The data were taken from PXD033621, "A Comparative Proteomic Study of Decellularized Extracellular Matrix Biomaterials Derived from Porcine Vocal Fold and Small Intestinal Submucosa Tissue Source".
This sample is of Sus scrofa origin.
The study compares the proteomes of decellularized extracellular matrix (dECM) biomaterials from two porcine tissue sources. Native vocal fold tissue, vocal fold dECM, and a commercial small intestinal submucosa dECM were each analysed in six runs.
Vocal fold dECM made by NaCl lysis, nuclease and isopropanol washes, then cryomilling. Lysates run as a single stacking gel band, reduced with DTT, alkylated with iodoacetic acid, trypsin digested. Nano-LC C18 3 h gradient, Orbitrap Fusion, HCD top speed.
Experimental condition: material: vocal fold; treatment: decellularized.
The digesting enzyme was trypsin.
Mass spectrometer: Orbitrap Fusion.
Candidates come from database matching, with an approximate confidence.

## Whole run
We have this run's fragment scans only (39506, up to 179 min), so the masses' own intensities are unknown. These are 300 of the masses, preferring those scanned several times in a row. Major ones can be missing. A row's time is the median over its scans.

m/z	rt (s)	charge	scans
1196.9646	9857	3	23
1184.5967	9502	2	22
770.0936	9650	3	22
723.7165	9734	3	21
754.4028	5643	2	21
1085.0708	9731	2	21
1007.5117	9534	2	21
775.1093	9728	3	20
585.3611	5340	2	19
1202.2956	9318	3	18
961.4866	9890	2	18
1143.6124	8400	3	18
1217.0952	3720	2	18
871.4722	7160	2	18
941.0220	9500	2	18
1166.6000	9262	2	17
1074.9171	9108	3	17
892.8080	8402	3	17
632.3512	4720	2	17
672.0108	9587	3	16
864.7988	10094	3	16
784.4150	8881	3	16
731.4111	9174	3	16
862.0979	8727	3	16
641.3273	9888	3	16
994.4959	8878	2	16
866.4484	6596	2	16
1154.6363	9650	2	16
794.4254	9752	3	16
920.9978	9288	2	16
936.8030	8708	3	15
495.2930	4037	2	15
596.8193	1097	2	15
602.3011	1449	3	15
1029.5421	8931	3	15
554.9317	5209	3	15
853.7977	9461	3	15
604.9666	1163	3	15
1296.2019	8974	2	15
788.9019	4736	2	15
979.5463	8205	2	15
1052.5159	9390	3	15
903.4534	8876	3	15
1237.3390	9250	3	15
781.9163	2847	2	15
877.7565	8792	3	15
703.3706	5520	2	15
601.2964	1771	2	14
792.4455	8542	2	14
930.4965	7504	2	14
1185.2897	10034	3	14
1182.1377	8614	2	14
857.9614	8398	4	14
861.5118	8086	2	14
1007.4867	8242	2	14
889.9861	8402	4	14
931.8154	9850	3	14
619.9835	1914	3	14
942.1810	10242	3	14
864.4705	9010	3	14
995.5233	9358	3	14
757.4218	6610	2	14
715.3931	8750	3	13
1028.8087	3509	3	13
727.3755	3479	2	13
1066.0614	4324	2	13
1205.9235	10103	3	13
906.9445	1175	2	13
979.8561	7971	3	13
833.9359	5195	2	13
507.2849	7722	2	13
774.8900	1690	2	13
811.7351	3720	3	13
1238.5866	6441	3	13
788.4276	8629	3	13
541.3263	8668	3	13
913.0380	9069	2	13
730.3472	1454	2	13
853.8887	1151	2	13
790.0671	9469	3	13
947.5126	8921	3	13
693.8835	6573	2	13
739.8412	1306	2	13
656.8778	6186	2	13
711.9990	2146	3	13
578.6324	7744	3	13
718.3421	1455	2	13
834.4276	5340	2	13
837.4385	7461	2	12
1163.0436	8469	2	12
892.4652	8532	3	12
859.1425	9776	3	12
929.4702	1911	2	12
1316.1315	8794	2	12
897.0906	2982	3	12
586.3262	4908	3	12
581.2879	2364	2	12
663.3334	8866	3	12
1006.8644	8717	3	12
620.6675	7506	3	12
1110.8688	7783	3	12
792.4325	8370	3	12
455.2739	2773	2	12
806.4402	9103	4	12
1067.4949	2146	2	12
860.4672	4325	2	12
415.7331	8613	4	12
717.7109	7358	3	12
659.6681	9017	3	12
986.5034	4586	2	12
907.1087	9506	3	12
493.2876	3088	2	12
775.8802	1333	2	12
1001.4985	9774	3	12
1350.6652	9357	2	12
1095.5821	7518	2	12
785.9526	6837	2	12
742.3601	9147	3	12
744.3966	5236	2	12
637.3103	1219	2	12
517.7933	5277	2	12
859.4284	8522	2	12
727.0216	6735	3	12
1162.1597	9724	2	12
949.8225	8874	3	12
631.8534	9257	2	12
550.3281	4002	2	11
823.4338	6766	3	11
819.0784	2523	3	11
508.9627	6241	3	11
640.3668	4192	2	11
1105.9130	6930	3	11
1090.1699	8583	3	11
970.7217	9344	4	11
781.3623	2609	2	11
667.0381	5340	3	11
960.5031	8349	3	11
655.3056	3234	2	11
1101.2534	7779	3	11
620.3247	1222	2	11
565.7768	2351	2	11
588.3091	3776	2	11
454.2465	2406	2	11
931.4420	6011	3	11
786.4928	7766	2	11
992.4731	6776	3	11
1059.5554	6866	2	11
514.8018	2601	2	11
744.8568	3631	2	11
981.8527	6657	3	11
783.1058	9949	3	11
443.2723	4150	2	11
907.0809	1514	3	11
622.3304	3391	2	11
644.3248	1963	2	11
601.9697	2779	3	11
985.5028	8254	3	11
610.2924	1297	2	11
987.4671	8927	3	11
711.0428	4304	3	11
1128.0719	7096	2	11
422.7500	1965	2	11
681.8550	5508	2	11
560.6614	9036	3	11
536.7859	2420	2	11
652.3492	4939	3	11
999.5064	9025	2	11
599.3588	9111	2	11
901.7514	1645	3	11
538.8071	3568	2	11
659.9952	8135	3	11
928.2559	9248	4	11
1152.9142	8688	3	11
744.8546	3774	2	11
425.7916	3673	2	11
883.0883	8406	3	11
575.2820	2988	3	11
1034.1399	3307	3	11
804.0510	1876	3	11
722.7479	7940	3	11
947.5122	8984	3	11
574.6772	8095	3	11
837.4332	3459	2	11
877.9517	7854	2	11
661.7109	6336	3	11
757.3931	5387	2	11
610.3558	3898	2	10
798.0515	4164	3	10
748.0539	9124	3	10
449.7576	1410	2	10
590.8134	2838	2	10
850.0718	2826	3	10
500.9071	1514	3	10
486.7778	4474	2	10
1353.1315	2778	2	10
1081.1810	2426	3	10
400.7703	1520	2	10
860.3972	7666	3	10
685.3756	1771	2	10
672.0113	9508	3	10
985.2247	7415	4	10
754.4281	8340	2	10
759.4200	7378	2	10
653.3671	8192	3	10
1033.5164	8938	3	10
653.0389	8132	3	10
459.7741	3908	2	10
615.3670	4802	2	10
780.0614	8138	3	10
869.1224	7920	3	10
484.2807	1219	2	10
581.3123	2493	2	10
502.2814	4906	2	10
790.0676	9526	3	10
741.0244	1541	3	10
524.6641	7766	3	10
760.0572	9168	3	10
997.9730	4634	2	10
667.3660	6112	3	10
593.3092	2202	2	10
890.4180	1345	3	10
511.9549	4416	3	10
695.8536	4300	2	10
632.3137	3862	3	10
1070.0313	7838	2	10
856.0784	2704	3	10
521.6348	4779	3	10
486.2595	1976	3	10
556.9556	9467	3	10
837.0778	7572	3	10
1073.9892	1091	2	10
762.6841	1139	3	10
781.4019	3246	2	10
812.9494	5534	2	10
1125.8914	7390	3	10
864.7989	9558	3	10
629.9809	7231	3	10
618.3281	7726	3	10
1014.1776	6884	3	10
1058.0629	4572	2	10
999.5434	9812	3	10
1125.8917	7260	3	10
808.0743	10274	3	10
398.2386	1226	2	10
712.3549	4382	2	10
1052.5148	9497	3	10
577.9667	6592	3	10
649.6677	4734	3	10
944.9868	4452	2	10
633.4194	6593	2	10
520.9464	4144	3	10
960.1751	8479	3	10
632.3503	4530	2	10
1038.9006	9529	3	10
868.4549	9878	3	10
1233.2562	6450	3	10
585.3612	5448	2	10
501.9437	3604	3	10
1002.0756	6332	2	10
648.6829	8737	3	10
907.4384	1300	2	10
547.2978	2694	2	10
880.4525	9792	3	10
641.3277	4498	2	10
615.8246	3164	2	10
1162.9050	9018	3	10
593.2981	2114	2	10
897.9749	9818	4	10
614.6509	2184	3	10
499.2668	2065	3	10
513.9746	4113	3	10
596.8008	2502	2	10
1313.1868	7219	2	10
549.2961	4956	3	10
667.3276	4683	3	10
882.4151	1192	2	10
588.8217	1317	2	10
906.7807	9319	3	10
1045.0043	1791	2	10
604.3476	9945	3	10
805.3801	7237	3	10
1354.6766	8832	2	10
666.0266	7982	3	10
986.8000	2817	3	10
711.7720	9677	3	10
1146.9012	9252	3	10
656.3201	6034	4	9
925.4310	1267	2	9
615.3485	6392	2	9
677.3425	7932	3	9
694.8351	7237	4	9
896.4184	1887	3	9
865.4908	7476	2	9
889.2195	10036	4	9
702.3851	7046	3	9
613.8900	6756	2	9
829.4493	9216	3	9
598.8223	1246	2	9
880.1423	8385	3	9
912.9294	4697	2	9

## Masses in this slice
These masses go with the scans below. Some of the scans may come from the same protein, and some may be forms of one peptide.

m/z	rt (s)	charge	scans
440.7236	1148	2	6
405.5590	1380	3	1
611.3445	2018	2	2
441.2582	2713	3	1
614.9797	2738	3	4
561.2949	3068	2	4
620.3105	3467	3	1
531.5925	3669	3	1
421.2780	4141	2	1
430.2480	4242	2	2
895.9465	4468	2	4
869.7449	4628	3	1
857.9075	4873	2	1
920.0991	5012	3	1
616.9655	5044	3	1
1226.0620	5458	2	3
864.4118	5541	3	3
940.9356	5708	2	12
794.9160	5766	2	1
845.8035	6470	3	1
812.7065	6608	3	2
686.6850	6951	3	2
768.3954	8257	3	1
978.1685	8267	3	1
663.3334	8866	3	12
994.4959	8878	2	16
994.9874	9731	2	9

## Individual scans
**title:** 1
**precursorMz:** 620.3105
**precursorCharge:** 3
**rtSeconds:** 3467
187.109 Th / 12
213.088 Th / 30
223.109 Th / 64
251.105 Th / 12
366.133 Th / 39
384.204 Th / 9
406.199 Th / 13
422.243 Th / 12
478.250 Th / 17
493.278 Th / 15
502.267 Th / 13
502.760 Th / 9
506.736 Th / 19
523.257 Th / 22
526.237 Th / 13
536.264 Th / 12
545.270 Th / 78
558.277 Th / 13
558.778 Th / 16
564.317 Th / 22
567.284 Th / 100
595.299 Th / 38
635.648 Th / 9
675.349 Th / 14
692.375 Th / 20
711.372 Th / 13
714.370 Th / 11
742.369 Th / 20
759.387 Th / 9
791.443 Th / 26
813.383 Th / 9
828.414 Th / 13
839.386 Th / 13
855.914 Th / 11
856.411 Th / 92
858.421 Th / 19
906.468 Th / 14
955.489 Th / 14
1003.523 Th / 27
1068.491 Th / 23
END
Peptide candidates: {"RLGH[+15.9949]DFNPDVQAAFQK": "70%"}
Assignments:
422.243	y3
493.278	y4
502.267	y9++
526.237	b9-NH3++
564.317	y5
595.299	b5
675.349	y6-NH3
692.375	y6
714.370	a6
742.369	b6
791.443	y7
828.414	a7
839.386	b7-NH3
856.411	b7
906.468	y8
1003.523	y9
1068.491	b9

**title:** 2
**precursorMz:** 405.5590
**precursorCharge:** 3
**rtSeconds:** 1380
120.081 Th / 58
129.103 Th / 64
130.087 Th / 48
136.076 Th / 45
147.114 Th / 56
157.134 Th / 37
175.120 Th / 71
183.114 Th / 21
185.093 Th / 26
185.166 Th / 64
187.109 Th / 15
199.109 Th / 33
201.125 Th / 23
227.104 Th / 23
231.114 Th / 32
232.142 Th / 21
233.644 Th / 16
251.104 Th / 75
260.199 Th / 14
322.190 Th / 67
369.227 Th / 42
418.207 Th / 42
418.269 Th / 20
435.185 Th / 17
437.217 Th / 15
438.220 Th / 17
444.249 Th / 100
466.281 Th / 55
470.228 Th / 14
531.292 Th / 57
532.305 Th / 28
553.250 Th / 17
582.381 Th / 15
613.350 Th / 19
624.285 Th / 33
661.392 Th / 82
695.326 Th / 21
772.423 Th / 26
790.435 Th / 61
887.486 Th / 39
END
Peptide candidates: {"VLDPEGK[+58.0055]GTIK": "75%"}
Assignments:
129.103	y1-H2O
130.087	y1-NH3
147.114	y1
185.166	a2
201.125	y4-NH3++
260.199	y2
418.269	y4
444.249	y8++
470.228	internal PEGK[+58.0055]
661.392	y6
772.423	y7-H2O
790.435	y7
887.486	y8

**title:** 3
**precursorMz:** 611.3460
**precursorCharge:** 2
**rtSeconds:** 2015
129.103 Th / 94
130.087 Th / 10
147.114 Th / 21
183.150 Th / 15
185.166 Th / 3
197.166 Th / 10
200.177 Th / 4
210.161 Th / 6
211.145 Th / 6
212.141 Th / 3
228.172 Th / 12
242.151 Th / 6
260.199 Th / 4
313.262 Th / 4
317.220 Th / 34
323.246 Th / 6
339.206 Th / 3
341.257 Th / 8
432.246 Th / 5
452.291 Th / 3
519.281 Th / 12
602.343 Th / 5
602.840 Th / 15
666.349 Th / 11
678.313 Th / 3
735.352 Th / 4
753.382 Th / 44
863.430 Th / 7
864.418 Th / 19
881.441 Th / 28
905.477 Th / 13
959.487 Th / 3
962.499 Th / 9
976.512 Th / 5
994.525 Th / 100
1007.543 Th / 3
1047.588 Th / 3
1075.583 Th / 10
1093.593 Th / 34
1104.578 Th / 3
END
Peptide candidates: {"KVLQSFSDGLK": "99%"}
Assignments:
129.103	y1-H2O
130.087	y1-NH3
147.114	y1
200.177	a2
210.161	b2-H2O
211.145	b2-NH3
228.172	b2
242.151	internal LQ
260.199	y2
313.262	a3
317.220	y3
323.246	b3-H2O
341.257	b3
432.246	y4
452.291	b4-NH3
519.281	y5
602.343	precursor-H2O++
602.840	precursor-NH3++
666.349	y6
753.382	y7
863.430	y8-H2O
864.418	y8-NH3
881.441	y8
905.477	b8
962.499	b9
976.512	y9-H2O
994.525	y9
1047.588	a10
1075.583	b10
1093.593	y10

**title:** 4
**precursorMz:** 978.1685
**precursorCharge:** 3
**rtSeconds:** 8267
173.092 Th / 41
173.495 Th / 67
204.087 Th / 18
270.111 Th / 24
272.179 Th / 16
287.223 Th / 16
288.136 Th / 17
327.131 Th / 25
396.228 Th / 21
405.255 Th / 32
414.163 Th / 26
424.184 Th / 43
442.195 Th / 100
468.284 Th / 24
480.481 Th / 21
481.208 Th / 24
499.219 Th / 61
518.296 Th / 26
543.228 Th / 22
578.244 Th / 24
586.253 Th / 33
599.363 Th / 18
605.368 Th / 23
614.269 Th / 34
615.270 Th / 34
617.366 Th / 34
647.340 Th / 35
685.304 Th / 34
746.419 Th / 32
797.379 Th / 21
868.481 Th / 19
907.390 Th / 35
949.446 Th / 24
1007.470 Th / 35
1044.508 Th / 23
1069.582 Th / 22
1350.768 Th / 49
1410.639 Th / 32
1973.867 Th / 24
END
Peptide candidates: {"FSAVLVEPPPLSLPGAGLSAQDLSSGPGDGP": "90%"}
Assignments:
173.092	y2
270.111	y3-H2O
288.136	b3-H2O
327.131	y4-H2O
396.228	internal PGAGL
424.184	y5-H2O
442.195	y5
481.208	y6-H2O
499.219	y6
518.296	b5
586.253	y7
599.363	b6-H2O
605.368	internal PPPLSL
617.366	b6
746.419	b7
1350.768	b13
1410.639	y16-H2O

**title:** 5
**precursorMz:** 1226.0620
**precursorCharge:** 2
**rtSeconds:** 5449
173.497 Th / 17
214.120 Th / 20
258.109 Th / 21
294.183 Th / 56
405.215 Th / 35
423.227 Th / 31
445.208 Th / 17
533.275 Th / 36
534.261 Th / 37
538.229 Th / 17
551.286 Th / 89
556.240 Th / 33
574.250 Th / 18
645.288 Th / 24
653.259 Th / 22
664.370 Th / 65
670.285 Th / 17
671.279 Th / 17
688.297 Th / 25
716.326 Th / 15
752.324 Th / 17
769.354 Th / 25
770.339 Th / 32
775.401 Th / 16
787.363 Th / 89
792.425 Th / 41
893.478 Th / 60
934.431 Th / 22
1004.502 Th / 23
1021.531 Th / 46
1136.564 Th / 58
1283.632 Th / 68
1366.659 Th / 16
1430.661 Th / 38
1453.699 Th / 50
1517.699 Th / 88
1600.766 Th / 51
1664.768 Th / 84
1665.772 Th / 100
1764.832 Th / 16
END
Peptide candidates: {"AAAEGSSNVFSM[+15.9949]FDQTQIQEFK": "99%"}
Assignments:
214.120	b3
258.109	internal QE
294.183	y2
405.215	y3-H2O
423.227	y3
533.275	y4-H2O
534.261	y4-NH3
551.286	y4
556.240	b7-H2O
574.250	b7
664.370	y5
670.285	b8-H2O
688.297	b8
769.354	b9-H2O
770.339	b9-NH3
775.401	y6-NH3
787.363	b9
792.425	y6
893.478	y7
934.431	b10
1004.502	y8-NH3
1021.531	y8
1136.564	y9
1283.632	y10
1430.661	y11
1453.699	y12-CH4SO
1517.699	y12
1600.766	y13-CH4SO
1664.768	y13
1665.772	y13 isotope

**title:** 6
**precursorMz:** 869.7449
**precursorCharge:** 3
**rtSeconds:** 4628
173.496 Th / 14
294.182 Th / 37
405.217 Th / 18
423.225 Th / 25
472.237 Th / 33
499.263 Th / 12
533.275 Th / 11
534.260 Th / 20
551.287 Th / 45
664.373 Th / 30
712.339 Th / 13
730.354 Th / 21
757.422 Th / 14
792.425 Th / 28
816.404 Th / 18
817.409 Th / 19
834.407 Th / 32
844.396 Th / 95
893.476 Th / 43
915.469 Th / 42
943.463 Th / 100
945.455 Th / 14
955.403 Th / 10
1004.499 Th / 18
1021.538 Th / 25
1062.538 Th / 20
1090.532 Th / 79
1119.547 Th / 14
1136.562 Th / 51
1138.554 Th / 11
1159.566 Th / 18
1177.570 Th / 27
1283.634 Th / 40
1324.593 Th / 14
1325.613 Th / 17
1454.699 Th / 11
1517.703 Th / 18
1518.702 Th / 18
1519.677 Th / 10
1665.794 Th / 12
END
Relative to scan 5, this peptide measures about 156.10 Da heavier. Shared peaks include that scan's y4, y5, y6, y7, y8, y9, y10 and y12. Moved by the same mass: that scan's b7 to 730.354 (b8 here), b8 to 844.396 (b9 here), b9 to 943.463 (b10 here), b10 to 1090.532 (b11 here).
Peptide candidates: {"RAAAEGSSNVFSM[+15.9949]FDQTQIQEFK": "99%"}
Assignments:
294.182	y2
405.217	y3-H2O
423.225	y3
472.237	b10++
499.263	b5
533.275	y4-H2O
534.260	y4-NH3
551.287	y4
664.373	y5
712.339	b8-H2O
730.354	b8
792.425	y6
816.404	a9
844.396	b9
893.476	y7
915.469	a10
943.463	b10
1004.499	y8-NH3
1021.538	y8
1062.538	a11
1090.532	b11
1119.547	y9-NH3
1136.562	y9
1159.566	b12-H2O
1177.570	b12
1283.634	y10
1324.593	b13
1517.703	y12
1518.702	y12 isotope

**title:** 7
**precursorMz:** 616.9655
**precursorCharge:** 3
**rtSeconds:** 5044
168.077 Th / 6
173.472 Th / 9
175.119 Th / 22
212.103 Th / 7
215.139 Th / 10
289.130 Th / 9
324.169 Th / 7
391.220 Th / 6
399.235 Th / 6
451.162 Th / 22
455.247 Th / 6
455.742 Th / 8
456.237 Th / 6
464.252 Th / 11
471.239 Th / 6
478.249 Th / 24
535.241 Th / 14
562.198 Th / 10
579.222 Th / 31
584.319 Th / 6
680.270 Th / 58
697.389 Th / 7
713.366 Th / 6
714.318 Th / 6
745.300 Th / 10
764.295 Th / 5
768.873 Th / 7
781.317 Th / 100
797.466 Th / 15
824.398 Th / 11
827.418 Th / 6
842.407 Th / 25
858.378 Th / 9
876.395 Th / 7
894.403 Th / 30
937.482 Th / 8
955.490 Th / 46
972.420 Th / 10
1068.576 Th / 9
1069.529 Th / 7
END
Peptide candidates: {"K[+58.0055]HFLEELLTTQC[+58.0055]DR": "70%"}
Assignments:
175.119	y1
215.139	internal LT
324.169	b2
451.162	y3
471.239	b3
478.249	b7++
562.198	y4-NH3
579.222	y4
584.319	b4
680.270	y5
713.366	b5
764.295	y6-NH3
781.317	y6
824.398	b6-H2O
842.407	b6
876.395	y7-H2O
894.403	y7
937.482	b7-H2O
955.490	b7
1068.576	b8

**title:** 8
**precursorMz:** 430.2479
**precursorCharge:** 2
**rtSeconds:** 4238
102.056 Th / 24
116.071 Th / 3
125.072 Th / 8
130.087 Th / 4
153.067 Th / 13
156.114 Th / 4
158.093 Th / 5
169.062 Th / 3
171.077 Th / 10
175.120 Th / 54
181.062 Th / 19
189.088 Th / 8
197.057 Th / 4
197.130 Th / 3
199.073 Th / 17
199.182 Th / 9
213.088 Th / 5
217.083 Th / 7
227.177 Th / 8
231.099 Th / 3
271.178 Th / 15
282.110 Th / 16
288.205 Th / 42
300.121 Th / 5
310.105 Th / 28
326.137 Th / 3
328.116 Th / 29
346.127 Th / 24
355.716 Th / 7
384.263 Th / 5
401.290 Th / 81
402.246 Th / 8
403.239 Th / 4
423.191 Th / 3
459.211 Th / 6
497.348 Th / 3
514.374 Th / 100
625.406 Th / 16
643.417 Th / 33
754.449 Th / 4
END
Peptide candidates: {"TDT[+27.9949]LLLR": "90%"}
Assignments:
158.093	y1-NH3
175.120	y1
189.088	a2
199.073	b2-H2O
199.182	internal LL-CO
217.083	b2
227.177	internal LL
271.178	y2-NH3
288.205	y2
328.116	b3-H2O
346.127	b3
384.263	y3-NH3
401.290	y3
459.211	b4
497.348	y4-NH3
514.374	y4
625.406	y5-H2O
643.417	y5

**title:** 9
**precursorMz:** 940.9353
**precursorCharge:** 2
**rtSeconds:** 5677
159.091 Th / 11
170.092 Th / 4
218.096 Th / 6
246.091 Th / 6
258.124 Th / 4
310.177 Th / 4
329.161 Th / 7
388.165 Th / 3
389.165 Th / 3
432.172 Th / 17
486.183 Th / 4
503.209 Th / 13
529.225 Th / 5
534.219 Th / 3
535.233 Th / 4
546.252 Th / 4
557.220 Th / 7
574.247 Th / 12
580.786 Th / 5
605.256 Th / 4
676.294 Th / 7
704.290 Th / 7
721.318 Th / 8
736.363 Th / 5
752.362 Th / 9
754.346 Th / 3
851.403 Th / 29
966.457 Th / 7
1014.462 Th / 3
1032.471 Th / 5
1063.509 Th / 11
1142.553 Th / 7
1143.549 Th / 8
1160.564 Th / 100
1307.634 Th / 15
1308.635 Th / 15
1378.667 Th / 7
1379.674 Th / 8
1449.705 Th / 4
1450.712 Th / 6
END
Peptide candidates: {"NMWAAFPPDVGGNVDYK": "99%"}
Assignments:
159.091	immonium W
218.096	a2
246.091	b2
258.124	internal WA
310.177	y2
329.161	internal WAA
389.165	internal MWA
432.172	b3
486.183	b4-NH3
503.209	b4
546.252	a5
557.220	b5-NH3
574.247	b5
580.786	y11++
704.290	b6-NH3
721.318	b6
752.362	y7
966.457	y9
1063.509	y10
1142.553	y11-H2O
1143.549	y11-H2O isotope
1160.564	y11
1307.634	y12
1308.635	y12 isotope
1378.667	y13
1379.674	y13 isotope
1449.705	y14
1450.712	y14 isotope

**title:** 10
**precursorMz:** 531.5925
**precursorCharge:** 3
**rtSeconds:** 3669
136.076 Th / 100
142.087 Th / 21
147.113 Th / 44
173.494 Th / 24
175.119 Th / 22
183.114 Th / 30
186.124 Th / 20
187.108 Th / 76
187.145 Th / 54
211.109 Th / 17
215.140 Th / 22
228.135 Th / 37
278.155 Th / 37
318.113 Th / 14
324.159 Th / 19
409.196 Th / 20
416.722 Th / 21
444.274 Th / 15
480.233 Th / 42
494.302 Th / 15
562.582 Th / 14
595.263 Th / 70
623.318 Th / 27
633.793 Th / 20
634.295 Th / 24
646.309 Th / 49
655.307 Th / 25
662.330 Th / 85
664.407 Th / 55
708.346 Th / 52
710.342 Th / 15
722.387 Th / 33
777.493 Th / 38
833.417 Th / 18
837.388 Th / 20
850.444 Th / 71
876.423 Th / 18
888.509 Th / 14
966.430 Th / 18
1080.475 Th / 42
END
Peptide candidates: {"LNVK[+58.0055]NEELDAMMK": "75%"}
Assignments:
147.113	y1
211.109	b2-NH3
228.135	b2
278.155	y2
318.113	internal DAM
409.196	y3
480.233	y4
595.263	y5
633.793	y10++
634.295	y10++ isotope
708.346	y6
837.388	y7
966.430	y8
1080.475	y9

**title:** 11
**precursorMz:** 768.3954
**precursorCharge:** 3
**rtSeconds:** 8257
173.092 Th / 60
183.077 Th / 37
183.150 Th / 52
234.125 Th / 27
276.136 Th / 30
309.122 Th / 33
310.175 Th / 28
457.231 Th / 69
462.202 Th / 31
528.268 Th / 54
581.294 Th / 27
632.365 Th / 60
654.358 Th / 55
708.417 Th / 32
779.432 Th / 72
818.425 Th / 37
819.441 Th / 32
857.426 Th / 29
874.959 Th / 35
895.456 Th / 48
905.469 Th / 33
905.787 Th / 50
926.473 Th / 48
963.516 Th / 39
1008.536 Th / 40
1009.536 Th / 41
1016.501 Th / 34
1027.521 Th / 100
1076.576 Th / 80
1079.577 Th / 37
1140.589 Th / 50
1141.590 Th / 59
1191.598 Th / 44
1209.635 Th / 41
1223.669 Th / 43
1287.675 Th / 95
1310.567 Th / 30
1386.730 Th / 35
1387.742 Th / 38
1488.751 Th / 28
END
Peptide candidates: {"EASGPINFTVFLTM[+15.9949]FGEK[+58.0055]LK": "30%", "EASGPINFTVFLTM[+15.9949]FGEKLK[+58.0055]": "5%"}
Assignments (top candidate):
173.092	a2
183.077	b2-H2O
632.365	y5
779.432	y6
874.959	y14++
926.473	y7
963.516	y8-CH4SO
1008.536	y17++
1016.501	b10
1027.521	y8
1140.589	y9
1141.590	y9 isotope
1223.669	y10-CH4SO
1287.675	y10
1386.730	y11
1387.742	y11 isotope

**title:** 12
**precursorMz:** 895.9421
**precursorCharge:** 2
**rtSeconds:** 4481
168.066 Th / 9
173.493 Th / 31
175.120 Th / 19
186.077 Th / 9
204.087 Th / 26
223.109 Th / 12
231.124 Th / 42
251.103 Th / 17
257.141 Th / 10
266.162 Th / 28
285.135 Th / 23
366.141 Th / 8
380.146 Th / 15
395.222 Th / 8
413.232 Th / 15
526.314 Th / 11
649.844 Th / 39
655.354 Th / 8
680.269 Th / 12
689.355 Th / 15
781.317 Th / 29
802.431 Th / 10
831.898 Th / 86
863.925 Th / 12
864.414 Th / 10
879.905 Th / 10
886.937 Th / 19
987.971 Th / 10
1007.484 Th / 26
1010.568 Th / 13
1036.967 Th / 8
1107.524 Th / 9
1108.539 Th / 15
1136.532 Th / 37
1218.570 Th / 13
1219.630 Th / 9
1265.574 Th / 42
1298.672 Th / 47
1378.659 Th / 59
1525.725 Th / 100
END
Peptide candidates: {"KHFLEELLTTQC[+58.0055]DR": "99%"}
Assignments:
175.120	y1
257.141	internal HF-CO
266.162	b2
285.135	internal HF
395.222	b3-H2O
413.232	b3
526.314	b4
655.354	b5
680.269	y5
781.317	y6
831.898	y13++
886.937	precursor-H2O++
1007.484	y8
1010.568	b8
1136.532	y9
1265.574	y10
1378.659	y11
1525.725	y12

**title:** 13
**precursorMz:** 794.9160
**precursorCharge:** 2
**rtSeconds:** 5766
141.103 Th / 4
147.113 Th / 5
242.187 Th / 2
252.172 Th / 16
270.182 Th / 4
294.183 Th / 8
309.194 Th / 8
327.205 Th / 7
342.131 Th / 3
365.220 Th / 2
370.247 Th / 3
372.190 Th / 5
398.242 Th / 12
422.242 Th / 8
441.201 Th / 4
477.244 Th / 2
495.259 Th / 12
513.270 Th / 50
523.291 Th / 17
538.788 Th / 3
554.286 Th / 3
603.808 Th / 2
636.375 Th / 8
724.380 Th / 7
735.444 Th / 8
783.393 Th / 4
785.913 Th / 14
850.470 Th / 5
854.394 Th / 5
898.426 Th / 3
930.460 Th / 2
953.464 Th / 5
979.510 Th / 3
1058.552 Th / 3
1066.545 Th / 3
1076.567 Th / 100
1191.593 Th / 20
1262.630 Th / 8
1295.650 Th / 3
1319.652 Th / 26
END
Peptide candidates: {"[+27.9949]-LKGADPEDVITGAFK": "90%"}
Assignments:
147.113	y1
242.187	a2
252.172	b2-H2O
270.182	b2
294.183	y2
309.194	b3-H2O
327.205	b3
342.131	internal DPE
365.220	y3
370.247	a4
372.190	internal KGAD
398.242	b4
422.242	y4
441.201	internal PEDV
495.259	b5-H2O
513.270	b5
523.291	y5
538.788	y10++
554.286	internal PEDVI
603.808	b12-H2O++
636.375	y6
724.380	y14++
735.444	y7
785.913	precursor-H2O++
850.470	y8
854.394	b8
953.464	b9
979.510	y9
1058.552	y10-H2O
1066.545	b10
1076.567	y10
1191.593	y11
1262.630	y12
1295.650	b13
1319.652	y13

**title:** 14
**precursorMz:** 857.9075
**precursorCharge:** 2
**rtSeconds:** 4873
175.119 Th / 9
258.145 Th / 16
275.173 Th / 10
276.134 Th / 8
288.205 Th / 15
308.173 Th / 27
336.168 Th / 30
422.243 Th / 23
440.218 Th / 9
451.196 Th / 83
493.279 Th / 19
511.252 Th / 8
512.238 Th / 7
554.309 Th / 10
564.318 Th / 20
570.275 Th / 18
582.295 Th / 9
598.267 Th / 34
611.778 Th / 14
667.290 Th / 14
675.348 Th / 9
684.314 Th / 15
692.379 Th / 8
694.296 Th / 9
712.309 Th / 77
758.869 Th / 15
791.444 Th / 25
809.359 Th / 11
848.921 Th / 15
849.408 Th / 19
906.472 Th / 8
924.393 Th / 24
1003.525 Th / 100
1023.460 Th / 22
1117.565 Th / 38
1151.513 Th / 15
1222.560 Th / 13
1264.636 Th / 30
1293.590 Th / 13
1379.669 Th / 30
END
Peptide candidates: {"[+27.9949]-LGHDFNPDVQAAFQK": "90%"}
Assignments:
258.145	y2-NH3
275.173	y2
276.134	internal FQ
308.173	a3
336.168	b3
422.243	y3
440.218	internal PDVQ
451.196	b4
493.279	y4
511.252	internal PDVQA
512.238	b9++
564.318	y5
582.295	internal PDVQAA
598.267	b5
611.778	b11++
675.348	y6-NH3
684.314	a6
692.379	y6
694.296	b6-H2O
712.309	b6
758.869	y13++
791.444	y7
809.359	b7
848.921	precursor-H2O++
849.408	precursor-NH3++
906.472	y8
924.393	b8
1003.525	y9
1023.460	b9
1117.565	y10
1151.513	b10
1222.560	b11
1264.636	y11
1293.590	b12
1379.669	y12

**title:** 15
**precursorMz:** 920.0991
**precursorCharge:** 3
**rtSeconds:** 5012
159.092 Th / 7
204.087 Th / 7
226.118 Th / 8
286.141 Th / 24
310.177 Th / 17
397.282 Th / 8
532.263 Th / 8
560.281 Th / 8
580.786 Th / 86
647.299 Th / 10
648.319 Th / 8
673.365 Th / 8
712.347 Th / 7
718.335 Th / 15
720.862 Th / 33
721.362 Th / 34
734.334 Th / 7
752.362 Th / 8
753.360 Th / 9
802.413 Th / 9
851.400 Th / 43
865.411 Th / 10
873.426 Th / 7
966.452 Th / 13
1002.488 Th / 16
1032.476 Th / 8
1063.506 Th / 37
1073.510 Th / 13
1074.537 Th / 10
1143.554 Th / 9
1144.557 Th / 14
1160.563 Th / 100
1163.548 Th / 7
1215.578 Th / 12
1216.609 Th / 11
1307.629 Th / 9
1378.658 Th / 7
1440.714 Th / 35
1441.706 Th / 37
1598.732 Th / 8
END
Relative to scan 9, the neutral mass is about 877.42 Da heavier. Recurring here: scan 9's y2, y7, y9, y10, y11, y11++, y12 and y13. Moved by the same mass: that scan's b6 to 1598.732 (b13 here).
Peptide candidates: {"FSQEEIKNM[+15.9949]WAAFPPDVGGNVDYK": "90%"}
Assignments:
159.092	immonium W
310.177	y2
532.263	y10++
580.786	y11++
734.334	b6
752.362	y7
966.452	y9
1032.476	b18++
1063.506	y10
1143.554	y11-NH3
1160.563	y11
1307.629	y12
1378.658	y13
1598.732	b13

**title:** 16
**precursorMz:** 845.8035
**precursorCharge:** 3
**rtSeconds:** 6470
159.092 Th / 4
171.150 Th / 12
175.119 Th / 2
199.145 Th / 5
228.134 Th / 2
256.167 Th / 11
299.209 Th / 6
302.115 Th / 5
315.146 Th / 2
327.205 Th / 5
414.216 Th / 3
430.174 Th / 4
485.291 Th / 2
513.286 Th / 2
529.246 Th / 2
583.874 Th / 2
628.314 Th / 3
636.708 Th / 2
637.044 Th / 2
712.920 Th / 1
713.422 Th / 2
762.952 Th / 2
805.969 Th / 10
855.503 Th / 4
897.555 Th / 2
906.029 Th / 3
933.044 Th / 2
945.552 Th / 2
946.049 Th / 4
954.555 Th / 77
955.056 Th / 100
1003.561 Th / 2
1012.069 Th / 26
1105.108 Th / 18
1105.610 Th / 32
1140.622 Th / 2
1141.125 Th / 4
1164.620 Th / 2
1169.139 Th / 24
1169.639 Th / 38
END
Peptide candidates: {"VVGAWDPTVSVEEIRPQITALVR": "99%"}
Assignments:
159.092	immonium W
171.150	a2
175.119	y1
199.145	b2
228.134	internal VGA
256.167	b3
299.209	a4
302.115	internal WD
315.146	internal GAW
327.205	b4
414.216	internal VGAW
430.174	internal GAWD
485.291	a5
513.286	b5
583.874	y10++
628.314	b6
712.920	y12++
713.422	y12++ isotope
805.969	y14++
855.503	y15++
897.555	y8
906.029	y16++
945.552	y17-H2O++
946.049	y17-NH3++
954.555	y17++
955.056	y17++ isotope
1003.561	y18-NH3++
1012.069	y18++
1105.108	y19++
1105.610	y19++ isotope
1140.622	y20++
1141.125	y20++ isotope
1169.139	y21++
1169.639	y21++ isotope

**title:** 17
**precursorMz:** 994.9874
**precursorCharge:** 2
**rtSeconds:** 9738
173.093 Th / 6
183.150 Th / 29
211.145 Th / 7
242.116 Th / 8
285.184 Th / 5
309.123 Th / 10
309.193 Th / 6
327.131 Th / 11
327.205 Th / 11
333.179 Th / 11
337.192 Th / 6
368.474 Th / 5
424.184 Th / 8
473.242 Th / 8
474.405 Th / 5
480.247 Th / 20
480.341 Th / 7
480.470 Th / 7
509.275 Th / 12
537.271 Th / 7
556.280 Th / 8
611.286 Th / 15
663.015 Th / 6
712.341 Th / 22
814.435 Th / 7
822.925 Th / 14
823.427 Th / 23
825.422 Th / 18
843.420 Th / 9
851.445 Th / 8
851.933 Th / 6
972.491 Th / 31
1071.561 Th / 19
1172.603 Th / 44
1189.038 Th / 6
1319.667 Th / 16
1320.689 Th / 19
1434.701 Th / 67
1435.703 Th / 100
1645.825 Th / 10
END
Peptide candidates: {"EASGPIN[+0.9840]FTVFLTMFGEK": "99%"}
Assignments:
173.093	a2
183.150	internal PI-CO
211.145	internal PI
242.116	internal SGP
327.131	b4-H2O
333.179	y3
424.184	b5-H2O
473.242	internal PIN[+0.9840]F
480.247	y4
537.271	b6-H2O
611.286	y5
712.341	y6
822.925	y14++
823.427	y14++ isotope
825.422	y7
851.445	y15++
972.491	y8
1071.561	y9
1172.603	y10
1319.667	y11
1434.701	y12
1435.703	y12 isotope

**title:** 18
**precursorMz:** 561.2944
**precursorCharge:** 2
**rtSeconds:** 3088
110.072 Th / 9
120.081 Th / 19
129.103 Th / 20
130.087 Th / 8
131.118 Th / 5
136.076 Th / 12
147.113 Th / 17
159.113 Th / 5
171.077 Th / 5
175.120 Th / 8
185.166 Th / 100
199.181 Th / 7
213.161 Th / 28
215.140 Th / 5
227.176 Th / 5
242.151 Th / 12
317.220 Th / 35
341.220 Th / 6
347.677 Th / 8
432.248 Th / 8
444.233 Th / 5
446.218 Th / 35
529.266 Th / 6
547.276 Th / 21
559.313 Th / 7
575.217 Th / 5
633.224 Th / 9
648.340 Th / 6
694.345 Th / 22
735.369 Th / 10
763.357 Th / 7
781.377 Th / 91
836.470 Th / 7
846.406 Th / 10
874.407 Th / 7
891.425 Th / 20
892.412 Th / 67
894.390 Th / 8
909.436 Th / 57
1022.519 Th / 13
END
Relative to scan 3, the neutral mass is about 100.10 Da lighter. The peaks in common include scan 3's y1, y3 and y4.
Peptide candidates: {"VLQSFS[+27.9949]DGLK": "90%"}
Assignments:
120.081	immonium F
129.103	y1-H2O
130.087	y1-NH3
147.113	y1
185.166	a2
213.161	b2
242.151	internal LQ
317.220	y3
341.220	b3
347.677	y6++
432.248	y4
446.218	y8-H2O++
529.266	y5-H2O
547.276	y5
694.345	y6
781.377	y7
891.425	y8-H2O
892.412	y8-NH3
909.436	y8
1022.519	y9

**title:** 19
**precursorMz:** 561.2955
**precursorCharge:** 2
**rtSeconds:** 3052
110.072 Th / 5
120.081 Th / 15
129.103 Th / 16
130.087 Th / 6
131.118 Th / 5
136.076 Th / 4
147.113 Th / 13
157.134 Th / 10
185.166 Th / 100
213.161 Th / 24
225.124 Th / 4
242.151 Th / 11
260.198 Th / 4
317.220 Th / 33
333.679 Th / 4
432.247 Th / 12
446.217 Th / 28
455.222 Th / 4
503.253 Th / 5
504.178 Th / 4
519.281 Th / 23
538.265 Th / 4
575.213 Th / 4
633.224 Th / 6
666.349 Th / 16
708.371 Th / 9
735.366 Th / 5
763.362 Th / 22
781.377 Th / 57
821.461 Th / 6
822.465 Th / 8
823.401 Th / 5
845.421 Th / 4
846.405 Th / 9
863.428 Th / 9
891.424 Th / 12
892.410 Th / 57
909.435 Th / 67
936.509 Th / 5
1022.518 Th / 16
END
Same precursor as scan 18. A modification may sit on another residue here, which would move the fragments between the two sites. The peaks in common include scan 18's b2, y1, y3, y4, y7, y8 and y9.
Peptide candidates: {"VLQS[+27.9949]FSDGLK": "90%"}
Assignments:
120.081	immonium F
129.103	y1-H2O
130.087	y1-NH3
147.113	y1
185.166	a2
213.161	b2
242.151	internal LQ
260.198	y2
317.220	y3
333.679	y6++
432.247	y4
446.217	y8-H2O++
455.222	y8++
503.253	y9-NH3++
519.281	y5
666.349	y6
763.362	y7-H2O
781.377	y7
891.424	y8-H2O
892.410	y8-NH3
909.435	y8
1022.518	y9

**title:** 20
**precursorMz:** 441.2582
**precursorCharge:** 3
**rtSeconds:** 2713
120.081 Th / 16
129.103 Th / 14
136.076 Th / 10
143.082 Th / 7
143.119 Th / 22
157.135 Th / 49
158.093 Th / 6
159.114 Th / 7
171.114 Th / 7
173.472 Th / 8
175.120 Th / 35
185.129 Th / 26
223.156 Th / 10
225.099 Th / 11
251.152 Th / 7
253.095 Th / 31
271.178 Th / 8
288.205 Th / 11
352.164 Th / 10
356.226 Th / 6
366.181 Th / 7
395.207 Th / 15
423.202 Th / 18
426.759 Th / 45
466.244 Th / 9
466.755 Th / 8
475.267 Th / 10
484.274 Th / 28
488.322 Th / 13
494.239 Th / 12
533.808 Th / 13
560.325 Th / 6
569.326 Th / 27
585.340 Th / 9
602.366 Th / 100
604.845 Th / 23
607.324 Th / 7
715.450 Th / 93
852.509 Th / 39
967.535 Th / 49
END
Peptide candidates: {"LAAVDHINTVLR": "99%"}
Assignments:
143.082	internal AA
143.119	internal AV-CO
157.135	a2
158.093	y1-NH3
171.114	internal AV
175.120	y1
185.129	b2
223.156	internal HI-CO
225.099	internal DH-CO
251.152	internal HI
253.095	internal DH
271.178	y2-NH3
288.205	y2
352.164	internal VDH
366.181	internal DHI
423.202	internal AVDH
426.759	y7++
466.244	internal HINT
475.267	y8-H2O++
484.274	y8++
488.322	y4
533.808	y9++
560.325	y10-H2O++
569.326	y10++
585.340	y5-NH3
602.366	y5
604.845	y11++
607.324	b6
715.450	y6
852.509	y7
967.535	y8

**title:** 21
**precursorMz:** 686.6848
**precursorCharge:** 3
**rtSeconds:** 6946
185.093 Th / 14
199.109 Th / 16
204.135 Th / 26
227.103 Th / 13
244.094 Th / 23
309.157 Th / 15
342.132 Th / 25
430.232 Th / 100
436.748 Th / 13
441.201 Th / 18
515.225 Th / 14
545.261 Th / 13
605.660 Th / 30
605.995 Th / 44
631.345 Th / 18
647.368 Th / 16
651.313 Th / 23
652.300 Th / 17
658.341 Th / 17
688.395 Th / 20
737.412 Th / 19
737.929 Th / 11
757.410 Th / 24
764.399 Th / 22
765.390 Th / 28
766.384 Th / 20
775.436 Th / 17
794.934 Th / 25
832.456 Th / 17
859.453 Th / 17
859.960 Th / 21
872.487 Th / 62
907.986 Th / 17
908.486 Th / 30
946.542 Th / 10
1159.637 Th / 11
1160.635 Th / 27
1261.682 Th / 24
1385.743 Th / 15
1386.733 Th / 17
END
Peptide candidates: {"GADPEDVITGAFKVLDPEGK": "99%"}
Assignments:
199.109	internal PE-CO
204.135	y2
227.103	internal PE
244.094	b3
342.132	internal DPE
430.232	y4
441.201	internal PEDV
545.261	y5
605.660	y17+++
605.995	y17+++ isotope
631.345	y12++
658.341	y6
737.412	y14++
757.410	y7
794.934	y15++
859.453	y16++
859.960	y16++ isotope
907.986	y17++
908.486	y17++ isotope
1160.635	y11
1261.682	y12

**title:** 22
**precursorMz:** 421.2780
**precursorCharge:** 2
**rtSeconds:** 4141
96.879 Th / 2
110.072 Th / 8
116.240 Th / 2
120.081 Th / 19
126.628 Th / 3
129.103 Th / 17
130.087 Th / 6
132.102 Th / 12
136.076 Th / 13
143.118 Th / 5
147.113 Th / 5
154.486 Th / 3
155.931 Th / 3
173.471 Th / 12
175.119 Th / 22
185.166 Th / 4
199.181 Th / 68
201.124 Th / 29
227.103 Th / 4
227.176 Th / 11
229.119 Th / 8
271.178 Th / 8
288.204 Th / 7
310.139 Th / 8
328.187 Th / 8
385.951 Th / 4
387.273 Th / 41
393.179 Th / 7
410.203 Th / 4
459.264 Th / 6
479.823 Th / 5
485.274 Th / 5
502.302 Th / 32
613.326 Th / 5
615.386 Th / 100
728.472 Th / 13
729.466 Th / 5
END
Peptide candidates: {"LIIDVIR": "98%"}
Assignments:
175.119	y1
199.181	a2
201.124	internal ID-CO
227.176	b2
229.119	internal ID
271.178	y2-NH3
288.204	y2
328.187	internal IDV
387.273	y3
485.274	y4-NH3
502.302	y4
615.386	y5
728.472	y6

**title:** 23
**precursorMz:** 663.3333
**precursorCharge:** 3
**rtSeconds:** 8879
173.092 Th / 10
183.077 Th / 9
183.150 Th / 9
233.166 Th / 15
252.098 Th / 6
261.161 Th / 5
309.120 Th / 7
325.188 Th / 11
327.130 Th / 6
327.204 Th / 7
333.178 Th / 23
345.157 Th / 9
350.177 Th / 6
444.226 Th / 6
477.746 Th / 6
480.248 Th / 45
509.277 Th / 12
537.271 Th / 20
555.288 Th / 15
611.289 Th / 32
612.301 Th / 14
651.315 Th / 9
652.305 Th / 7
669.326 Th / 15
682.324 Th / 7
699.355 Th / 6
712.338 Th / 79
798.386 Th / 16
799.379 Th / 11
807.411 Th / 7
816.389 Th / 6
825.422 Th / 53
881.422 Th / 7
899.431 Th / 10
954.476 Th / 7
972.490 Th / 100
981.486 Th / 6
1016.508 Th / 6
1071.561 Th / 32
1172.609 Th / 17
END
Against scan 17, the neutral mass is about 0.98 Da lighter. The peaks in common include scan 17's y3, y4, y5, y6, y7, y8, y9 and y10.
Peptide candidates: {"EASGPINFTVFLTMFGEK": "99%"}
Assignments:
173.092	a2
183.077	b2-H2O
233.166	internal FL-CO
261.161	internal FL
325.188	internal PIN
327.130	b4-H2O
333.178	y3
477.746	y8-H2O++
480.248	y4
537.271	b6-H2O
611.289	y5
651.315	b7-H2O
669.326	b7
712.338	y6
798.386	b8-H2O
807.411	y7-H2O
816.389	b8
825.422	y7
899.431	b9-H2O
954.476	y8-H2O
972.490	y8
1016.508	b10
1071.561	y9
1172.609	y10

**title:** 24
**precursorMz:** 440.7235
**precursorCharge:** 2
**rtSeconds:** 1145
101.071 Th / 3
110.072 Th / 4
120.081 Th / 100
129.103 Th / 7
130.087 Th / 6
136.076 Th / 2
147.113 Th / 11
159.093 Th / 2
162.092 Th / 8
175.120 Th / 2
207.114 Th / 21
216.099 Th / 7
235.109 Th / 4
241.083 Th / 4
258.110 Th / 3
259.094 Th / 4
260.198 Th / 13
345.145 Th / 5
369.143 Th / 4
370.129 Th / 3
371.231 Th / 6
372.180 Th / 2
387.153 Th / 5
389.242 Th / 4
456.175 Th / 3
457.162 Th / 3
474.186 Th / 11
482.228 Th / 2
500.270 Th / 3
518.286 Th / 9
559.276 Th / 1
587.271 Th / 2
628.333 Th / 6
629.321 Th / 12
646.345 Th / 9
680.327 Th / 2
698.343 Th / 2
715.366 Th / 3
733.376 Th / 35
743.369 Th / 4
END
Peptide candidates: {"FSQEEIK": "98%"}
Assignments:
101.071	immonium Q
120.081	immonium F
129.103	y1-H2O
130.087	y1-NH3
147.113	y1
207.114	a2
216.099	internal SQ
235.109	b2
241.083	internal EE-H2O
258.110	internal QE
259.094	internal EE
260.198	y2
345.145	internal SQE
369.143	internal QEE-H2O
371.231	y3-H2O
372.180	internal EEI
387.153	internal QEE
389.242	y3
474.186	internal SQEE
500.270	y4-H2O
518.286	y4
628.333	y5-H2O
629.321	y5-NH3
646.345	y5
715.366	y6-H2O
733.376	y6

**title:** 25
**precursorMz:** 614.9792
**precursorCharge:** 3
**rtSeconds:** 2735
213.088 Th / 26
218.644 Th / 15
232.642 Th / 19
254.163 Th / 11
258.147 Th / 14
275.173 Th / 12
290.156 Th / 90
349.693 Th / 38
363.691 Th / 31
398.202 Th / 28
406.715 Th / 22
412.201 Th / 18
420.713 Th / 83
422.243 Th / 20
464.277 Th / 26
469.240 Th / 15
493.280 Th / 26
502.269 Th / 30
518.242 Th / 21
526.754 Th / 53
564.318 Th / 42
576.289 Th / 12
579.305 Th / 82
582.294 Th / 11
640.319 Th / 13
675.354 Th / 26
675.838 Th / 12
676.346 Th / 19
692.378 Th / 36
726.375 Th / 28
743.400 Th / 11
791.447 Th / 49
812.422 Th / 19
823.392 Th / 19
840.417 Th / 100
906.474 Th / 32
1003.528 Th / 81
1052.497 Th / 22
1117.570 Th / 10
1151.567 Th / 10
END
Against scan 14, this peptide measures about 128.12 Da heavier. The peaks in common include that scan's y3, y4, y5, y6, y7, y8, y9 and y10. Moved by the same mass: that scan's b3 to 464.277 (b4 here), b4 to 579.305 (b5 here), b5 to 726.375 (b6 here), b6 to 840.417 (b7 here), b8 to 1052.497 (b9 here).
Peptide candidates: {"RLGHDFNPDVQAAFQK": "99%"}
Assignments:
213.088	internal PD
232.642	b4++
258.147	y2-NH3
275.173	y2
290.156	b5++
363.691	b6++
412.201	b7-NH3++
420.713	b7++
422.243	y3
464.277	b4
469.240	b8++
493.280	y4
502.269	y9++
518.242	b9-NH3++
526.754	b9++
564.318	y5
576.289	b10++
579.305	b5
582.294	internal PDVQAA
640.319	b11++
675.354	y6-NH3
675.838	b12++
692.378	y6
726.375	b6
791.447	y7
812.422	a7
823.392	b7-NH3
840.417	b7
906.474	y8
1003.528	y9
1052.497	b9
1117.570	y10
1151.567	b10

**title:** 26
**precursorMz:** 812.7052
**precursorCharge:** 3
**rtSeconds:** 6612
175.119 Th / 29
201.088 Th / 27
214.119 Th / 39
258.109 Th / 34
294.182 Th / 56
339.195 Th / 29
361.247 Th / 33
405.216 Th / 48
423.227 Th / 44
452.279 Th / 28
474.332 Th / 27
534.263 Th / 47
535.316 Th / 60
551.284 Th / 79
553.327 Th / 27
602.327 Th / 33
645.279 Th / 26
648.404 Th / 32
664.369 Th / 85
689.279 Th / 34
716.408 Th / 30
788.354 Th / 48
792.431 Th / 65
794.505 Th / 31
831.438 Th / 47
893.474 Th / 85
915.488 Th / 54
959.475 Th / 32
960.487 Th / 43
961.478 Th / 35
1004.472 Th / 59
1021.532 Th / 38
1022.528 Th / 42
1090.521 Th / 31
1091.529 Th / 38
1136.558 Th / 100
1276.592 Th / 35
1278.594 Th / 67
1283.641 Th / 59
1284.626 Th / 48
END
Compared with scan 5, this peptide measures about 15.02 Da lighter. Shared peaks include that scan's y3, y4, y5, y6, y7, y8, y9 and y10.
Peptide candidates: {"AAAEGSSN[+0.9840]VFSMFDQTQIQEFK": "90%"}
Assignments:
201.088	internal AE
214.119	b3
258.109	internal QE
294.182	y2
405.216	y3-H2O
423.227	y3
534.263	y4-NH3
551.284	y4
664.369	y5
689.279	b8
788.354	b9
792.431	y6
893.474	y7
1021.532	y8
1022.528	y8 isotope
1136.558	y9
1283.641	y10

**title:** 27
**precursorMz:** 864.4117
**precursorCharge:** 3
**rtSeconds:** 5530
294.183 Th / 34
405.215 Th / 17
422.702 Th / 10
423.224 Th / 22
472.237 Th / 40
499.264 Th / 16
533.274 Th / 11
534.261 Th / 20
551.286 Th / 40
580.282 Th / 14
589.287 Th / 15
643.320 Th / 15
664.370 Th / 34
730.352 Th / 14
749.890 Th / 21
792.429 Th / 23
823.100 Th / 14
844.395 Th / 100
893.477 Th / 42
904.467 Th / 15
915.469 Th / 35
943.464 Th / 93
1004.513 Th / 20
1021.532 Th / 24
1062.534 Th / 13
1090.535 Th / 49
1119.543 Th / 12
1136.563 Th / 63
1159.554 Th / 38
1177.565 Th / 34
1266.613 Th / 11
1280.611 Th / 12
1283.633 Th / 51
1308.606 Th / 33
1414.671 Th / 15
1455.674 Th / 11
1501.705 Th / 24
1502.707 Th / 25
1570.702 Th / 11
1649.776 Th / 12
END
Against scan 6, the neutral mass is about 16.00 Da lighter. Shared peaks include that scan's y3, y4, y5, y6, y7, y8, y9 and y10. Moved by the same mass: scan 6's b13 to 1308.606, y12 to 1501.705.
Peptide candidates: {"RAAAEGSSNVFSMFDQTQIQEFK": "99%"}
Assignments:
294.183	y2
405.215	y3-H2O
422.702	b9++
423.224	y3
472.237	b10++
499.264	b5
533.274	y4-H2O
534.261	y4-NH3
551.286	y4
580.282	b12-H2O++
589.287	b12++
643.320	b7
664.370	y5
730.352	b8
792.429	y6
844.395	b9
893.477	y7
915.469	a10
943.464	b10
1004.513	y8-NH3
1021.532	y8
1062.534	a11
1090.535	b11
1119.543	y9-NH3
1136.563	y9
1159.554	b12-H2O
1177.565	b12
1266.613	y10-NH3
1280.611	a13
1283.633	y10
1308.606	b13
1414.671	y11
1455.674	b14
1501.705	y12
1502.707	y12 isotope
1570.702	b15

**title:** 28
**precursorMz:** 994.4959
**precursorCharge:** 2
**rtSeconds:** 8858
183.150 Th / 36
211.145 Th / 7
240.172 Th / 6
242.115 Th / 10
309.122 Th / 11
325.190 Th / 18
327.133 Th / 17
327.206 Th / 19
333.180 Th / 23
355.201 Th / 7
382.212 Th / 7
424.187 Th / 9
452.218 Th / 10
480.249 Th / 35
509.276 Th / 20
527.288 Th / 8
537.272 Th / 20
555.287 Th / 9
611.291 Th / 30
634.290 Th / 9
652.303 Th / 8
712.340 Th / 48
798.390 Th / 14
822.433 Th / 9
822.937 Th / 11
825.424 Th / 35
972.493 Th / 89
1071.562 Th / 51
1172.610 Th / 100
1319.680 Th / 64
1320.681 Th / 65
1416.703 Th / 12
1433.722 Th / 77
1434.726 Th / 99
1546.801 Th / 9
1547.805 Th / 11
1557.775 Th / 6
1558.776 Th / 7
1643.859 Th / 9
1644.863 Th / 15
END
The same neutral mass as scan 23, at another charge and at about the same time. Shared peaks include scan 23's y3, y4, y5, y6, y7, y8, y9 and y10.
Peptide candidates: {"EASGPINFTVFLTMFGEK": "99%"}
Assignments:
183.150	internal PI-CO
211.145	internal PI
242.115	internal SGP
325.190	internal PIN
327.133	b4-H2O
333.180	y3
355.201	internal SGPI
382.212	internal GPIN
424.187	b5-H2O
480.249	y4
527.288	a6
537.272	b6-H2O
555.287	b6
611.291	y5
652.303	b7-NH3
712.340	y6
798.390	b8-H2O
822.433	y14++
822.937	y14++ isotope
825.424	y7
972.493	y8
1071.562	y9
1172.610	y10
1319.680	y11
1320.681	y11 isotope
1416.703	y12-NH3
1433.722	y12
1434.726	y12 isotope
1546.801	y13
1547.805	y13 isotope
1643.859	y14
1644.863	y14 isotope

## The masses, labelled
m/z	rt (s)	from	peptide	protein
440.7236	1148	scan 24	FSQEEIK	HUMMLC2B
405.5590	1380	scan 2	VLDPEGK[+58.0055]GTIK (uncertain)	HUMMLC2B, if the peptide is right
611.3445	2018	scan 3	KVLQSFSDGLK	HBB (or a close relative)
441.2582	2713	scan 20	LAAVDHINTVLR	IQGAP2
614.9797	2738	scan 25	RLGHDFNPDVQAAFQK	HBB (or a close relative)
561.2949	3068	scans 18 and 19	VLQS[+27.9949]FSDGLK	HBB (or a close relative)
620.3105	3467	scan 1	RLGH[+15.9949]DFNPDVQAAFQK (uncertain)	HBB (or a close relative), if the peptide is right
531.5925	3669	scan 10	LNVK[+58.0055]NEELDAMMK (uncertain)	HUMMLC2B, if the peptide is right
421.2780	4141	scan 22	LIIDVIR	IQGAP2
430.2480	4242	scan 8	TDT[+27.9949]LLLR	DOP1B
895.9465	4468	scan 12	KHFLEELLTTQC[+58.0055]DR	HUMMLC2B
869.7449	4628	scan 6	RAAAEGSSNVFSM[+15.9949]FDQTQIQEFK	HUMMLC2B
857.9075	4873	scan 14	[+27.9949]-LGHDFNPDVQAAFQK	HBB (or a close relative)
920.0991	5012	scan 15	FSQEEIKNM[+15.9949]WAAFPPDVGGNVDYK	HUMMLC2B
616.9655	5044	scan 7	K[+58.0055]HFLEELLTTQC[+58.0055]DR (uncertain)	HUMMLC2B, if the peptide is right
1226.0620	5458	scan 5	AAAEGSSNVFSM[+15.9949]FDQTQIQEFK	HUMMLC2B
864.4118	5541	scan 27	RAAAEGSSNVFSMFDQTQIQEFK	HUMMLC2B
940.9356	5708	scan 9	NMWAAFPPDVGGNVDYK	HUMMLC2B
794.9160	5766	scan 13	[+27.9949]-LKGADPEDVITGAFK	HUMMLC2B
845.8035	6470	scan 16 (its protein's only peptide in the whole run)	VVGAWDPTVSVEEIRPQITALVR	Glutathione peroxidase (A0A8D1GJ17) (rests on one peptide)
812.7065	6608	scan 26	AAAEGSSN[+0.9840]VFSMFDQTQIQEFK	HUMMLC2B
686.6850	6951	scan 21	GADPEDVITGAFKVLDPEGK	HUMMLC2B
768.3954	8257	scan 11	EASGPINFTVFLTM[+15.9949]FGEK[+58.0055]LK (only a guess)	HUMMLC2B, if the peptide is right
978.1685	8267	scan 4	FSAVLVEPPPLSLPGAGLSAQDLSSGPGDGP	TRIM28
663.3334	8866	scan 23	EASGPINFTVFLTMFGEK	HUMMLC2B
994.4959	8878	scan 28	EASGPINFTVFLTMFGEK	HUMMLC2B
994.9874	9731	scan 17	EASGPIN[+0.9840]FTVFLTMFGEK	HUMMLC2B

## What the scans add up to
- Scans 3, 14, 18, 19 and 25: 4 peptides of Hemoglobin subunit beta (HBB, P02067). These scans cover residues 67-77 and 118-133 of its 147 residues. 2 of the peptides could also come from a close relative. Scan 1 may belong here too.
- Scans 5, 6, 9, 12, 13, 15, 17, 21, 23, 24, 26, 27 and 28: 9 peptides of HUMMLC2B (HUMMLC2B, A1XQT5). These scans cover residues 9-31, 73-112 and 117-154 of its 169 residues. Scans 2, 7, 10 and 11 may belong here too.
- Scans 20 and 22: 2 peptides of IQ motif containing GTPase activating protein 2 (IQGAP2, A0A8D2A983). These scans cover residues 304-315 and 1306-1312 of its 1575 residues.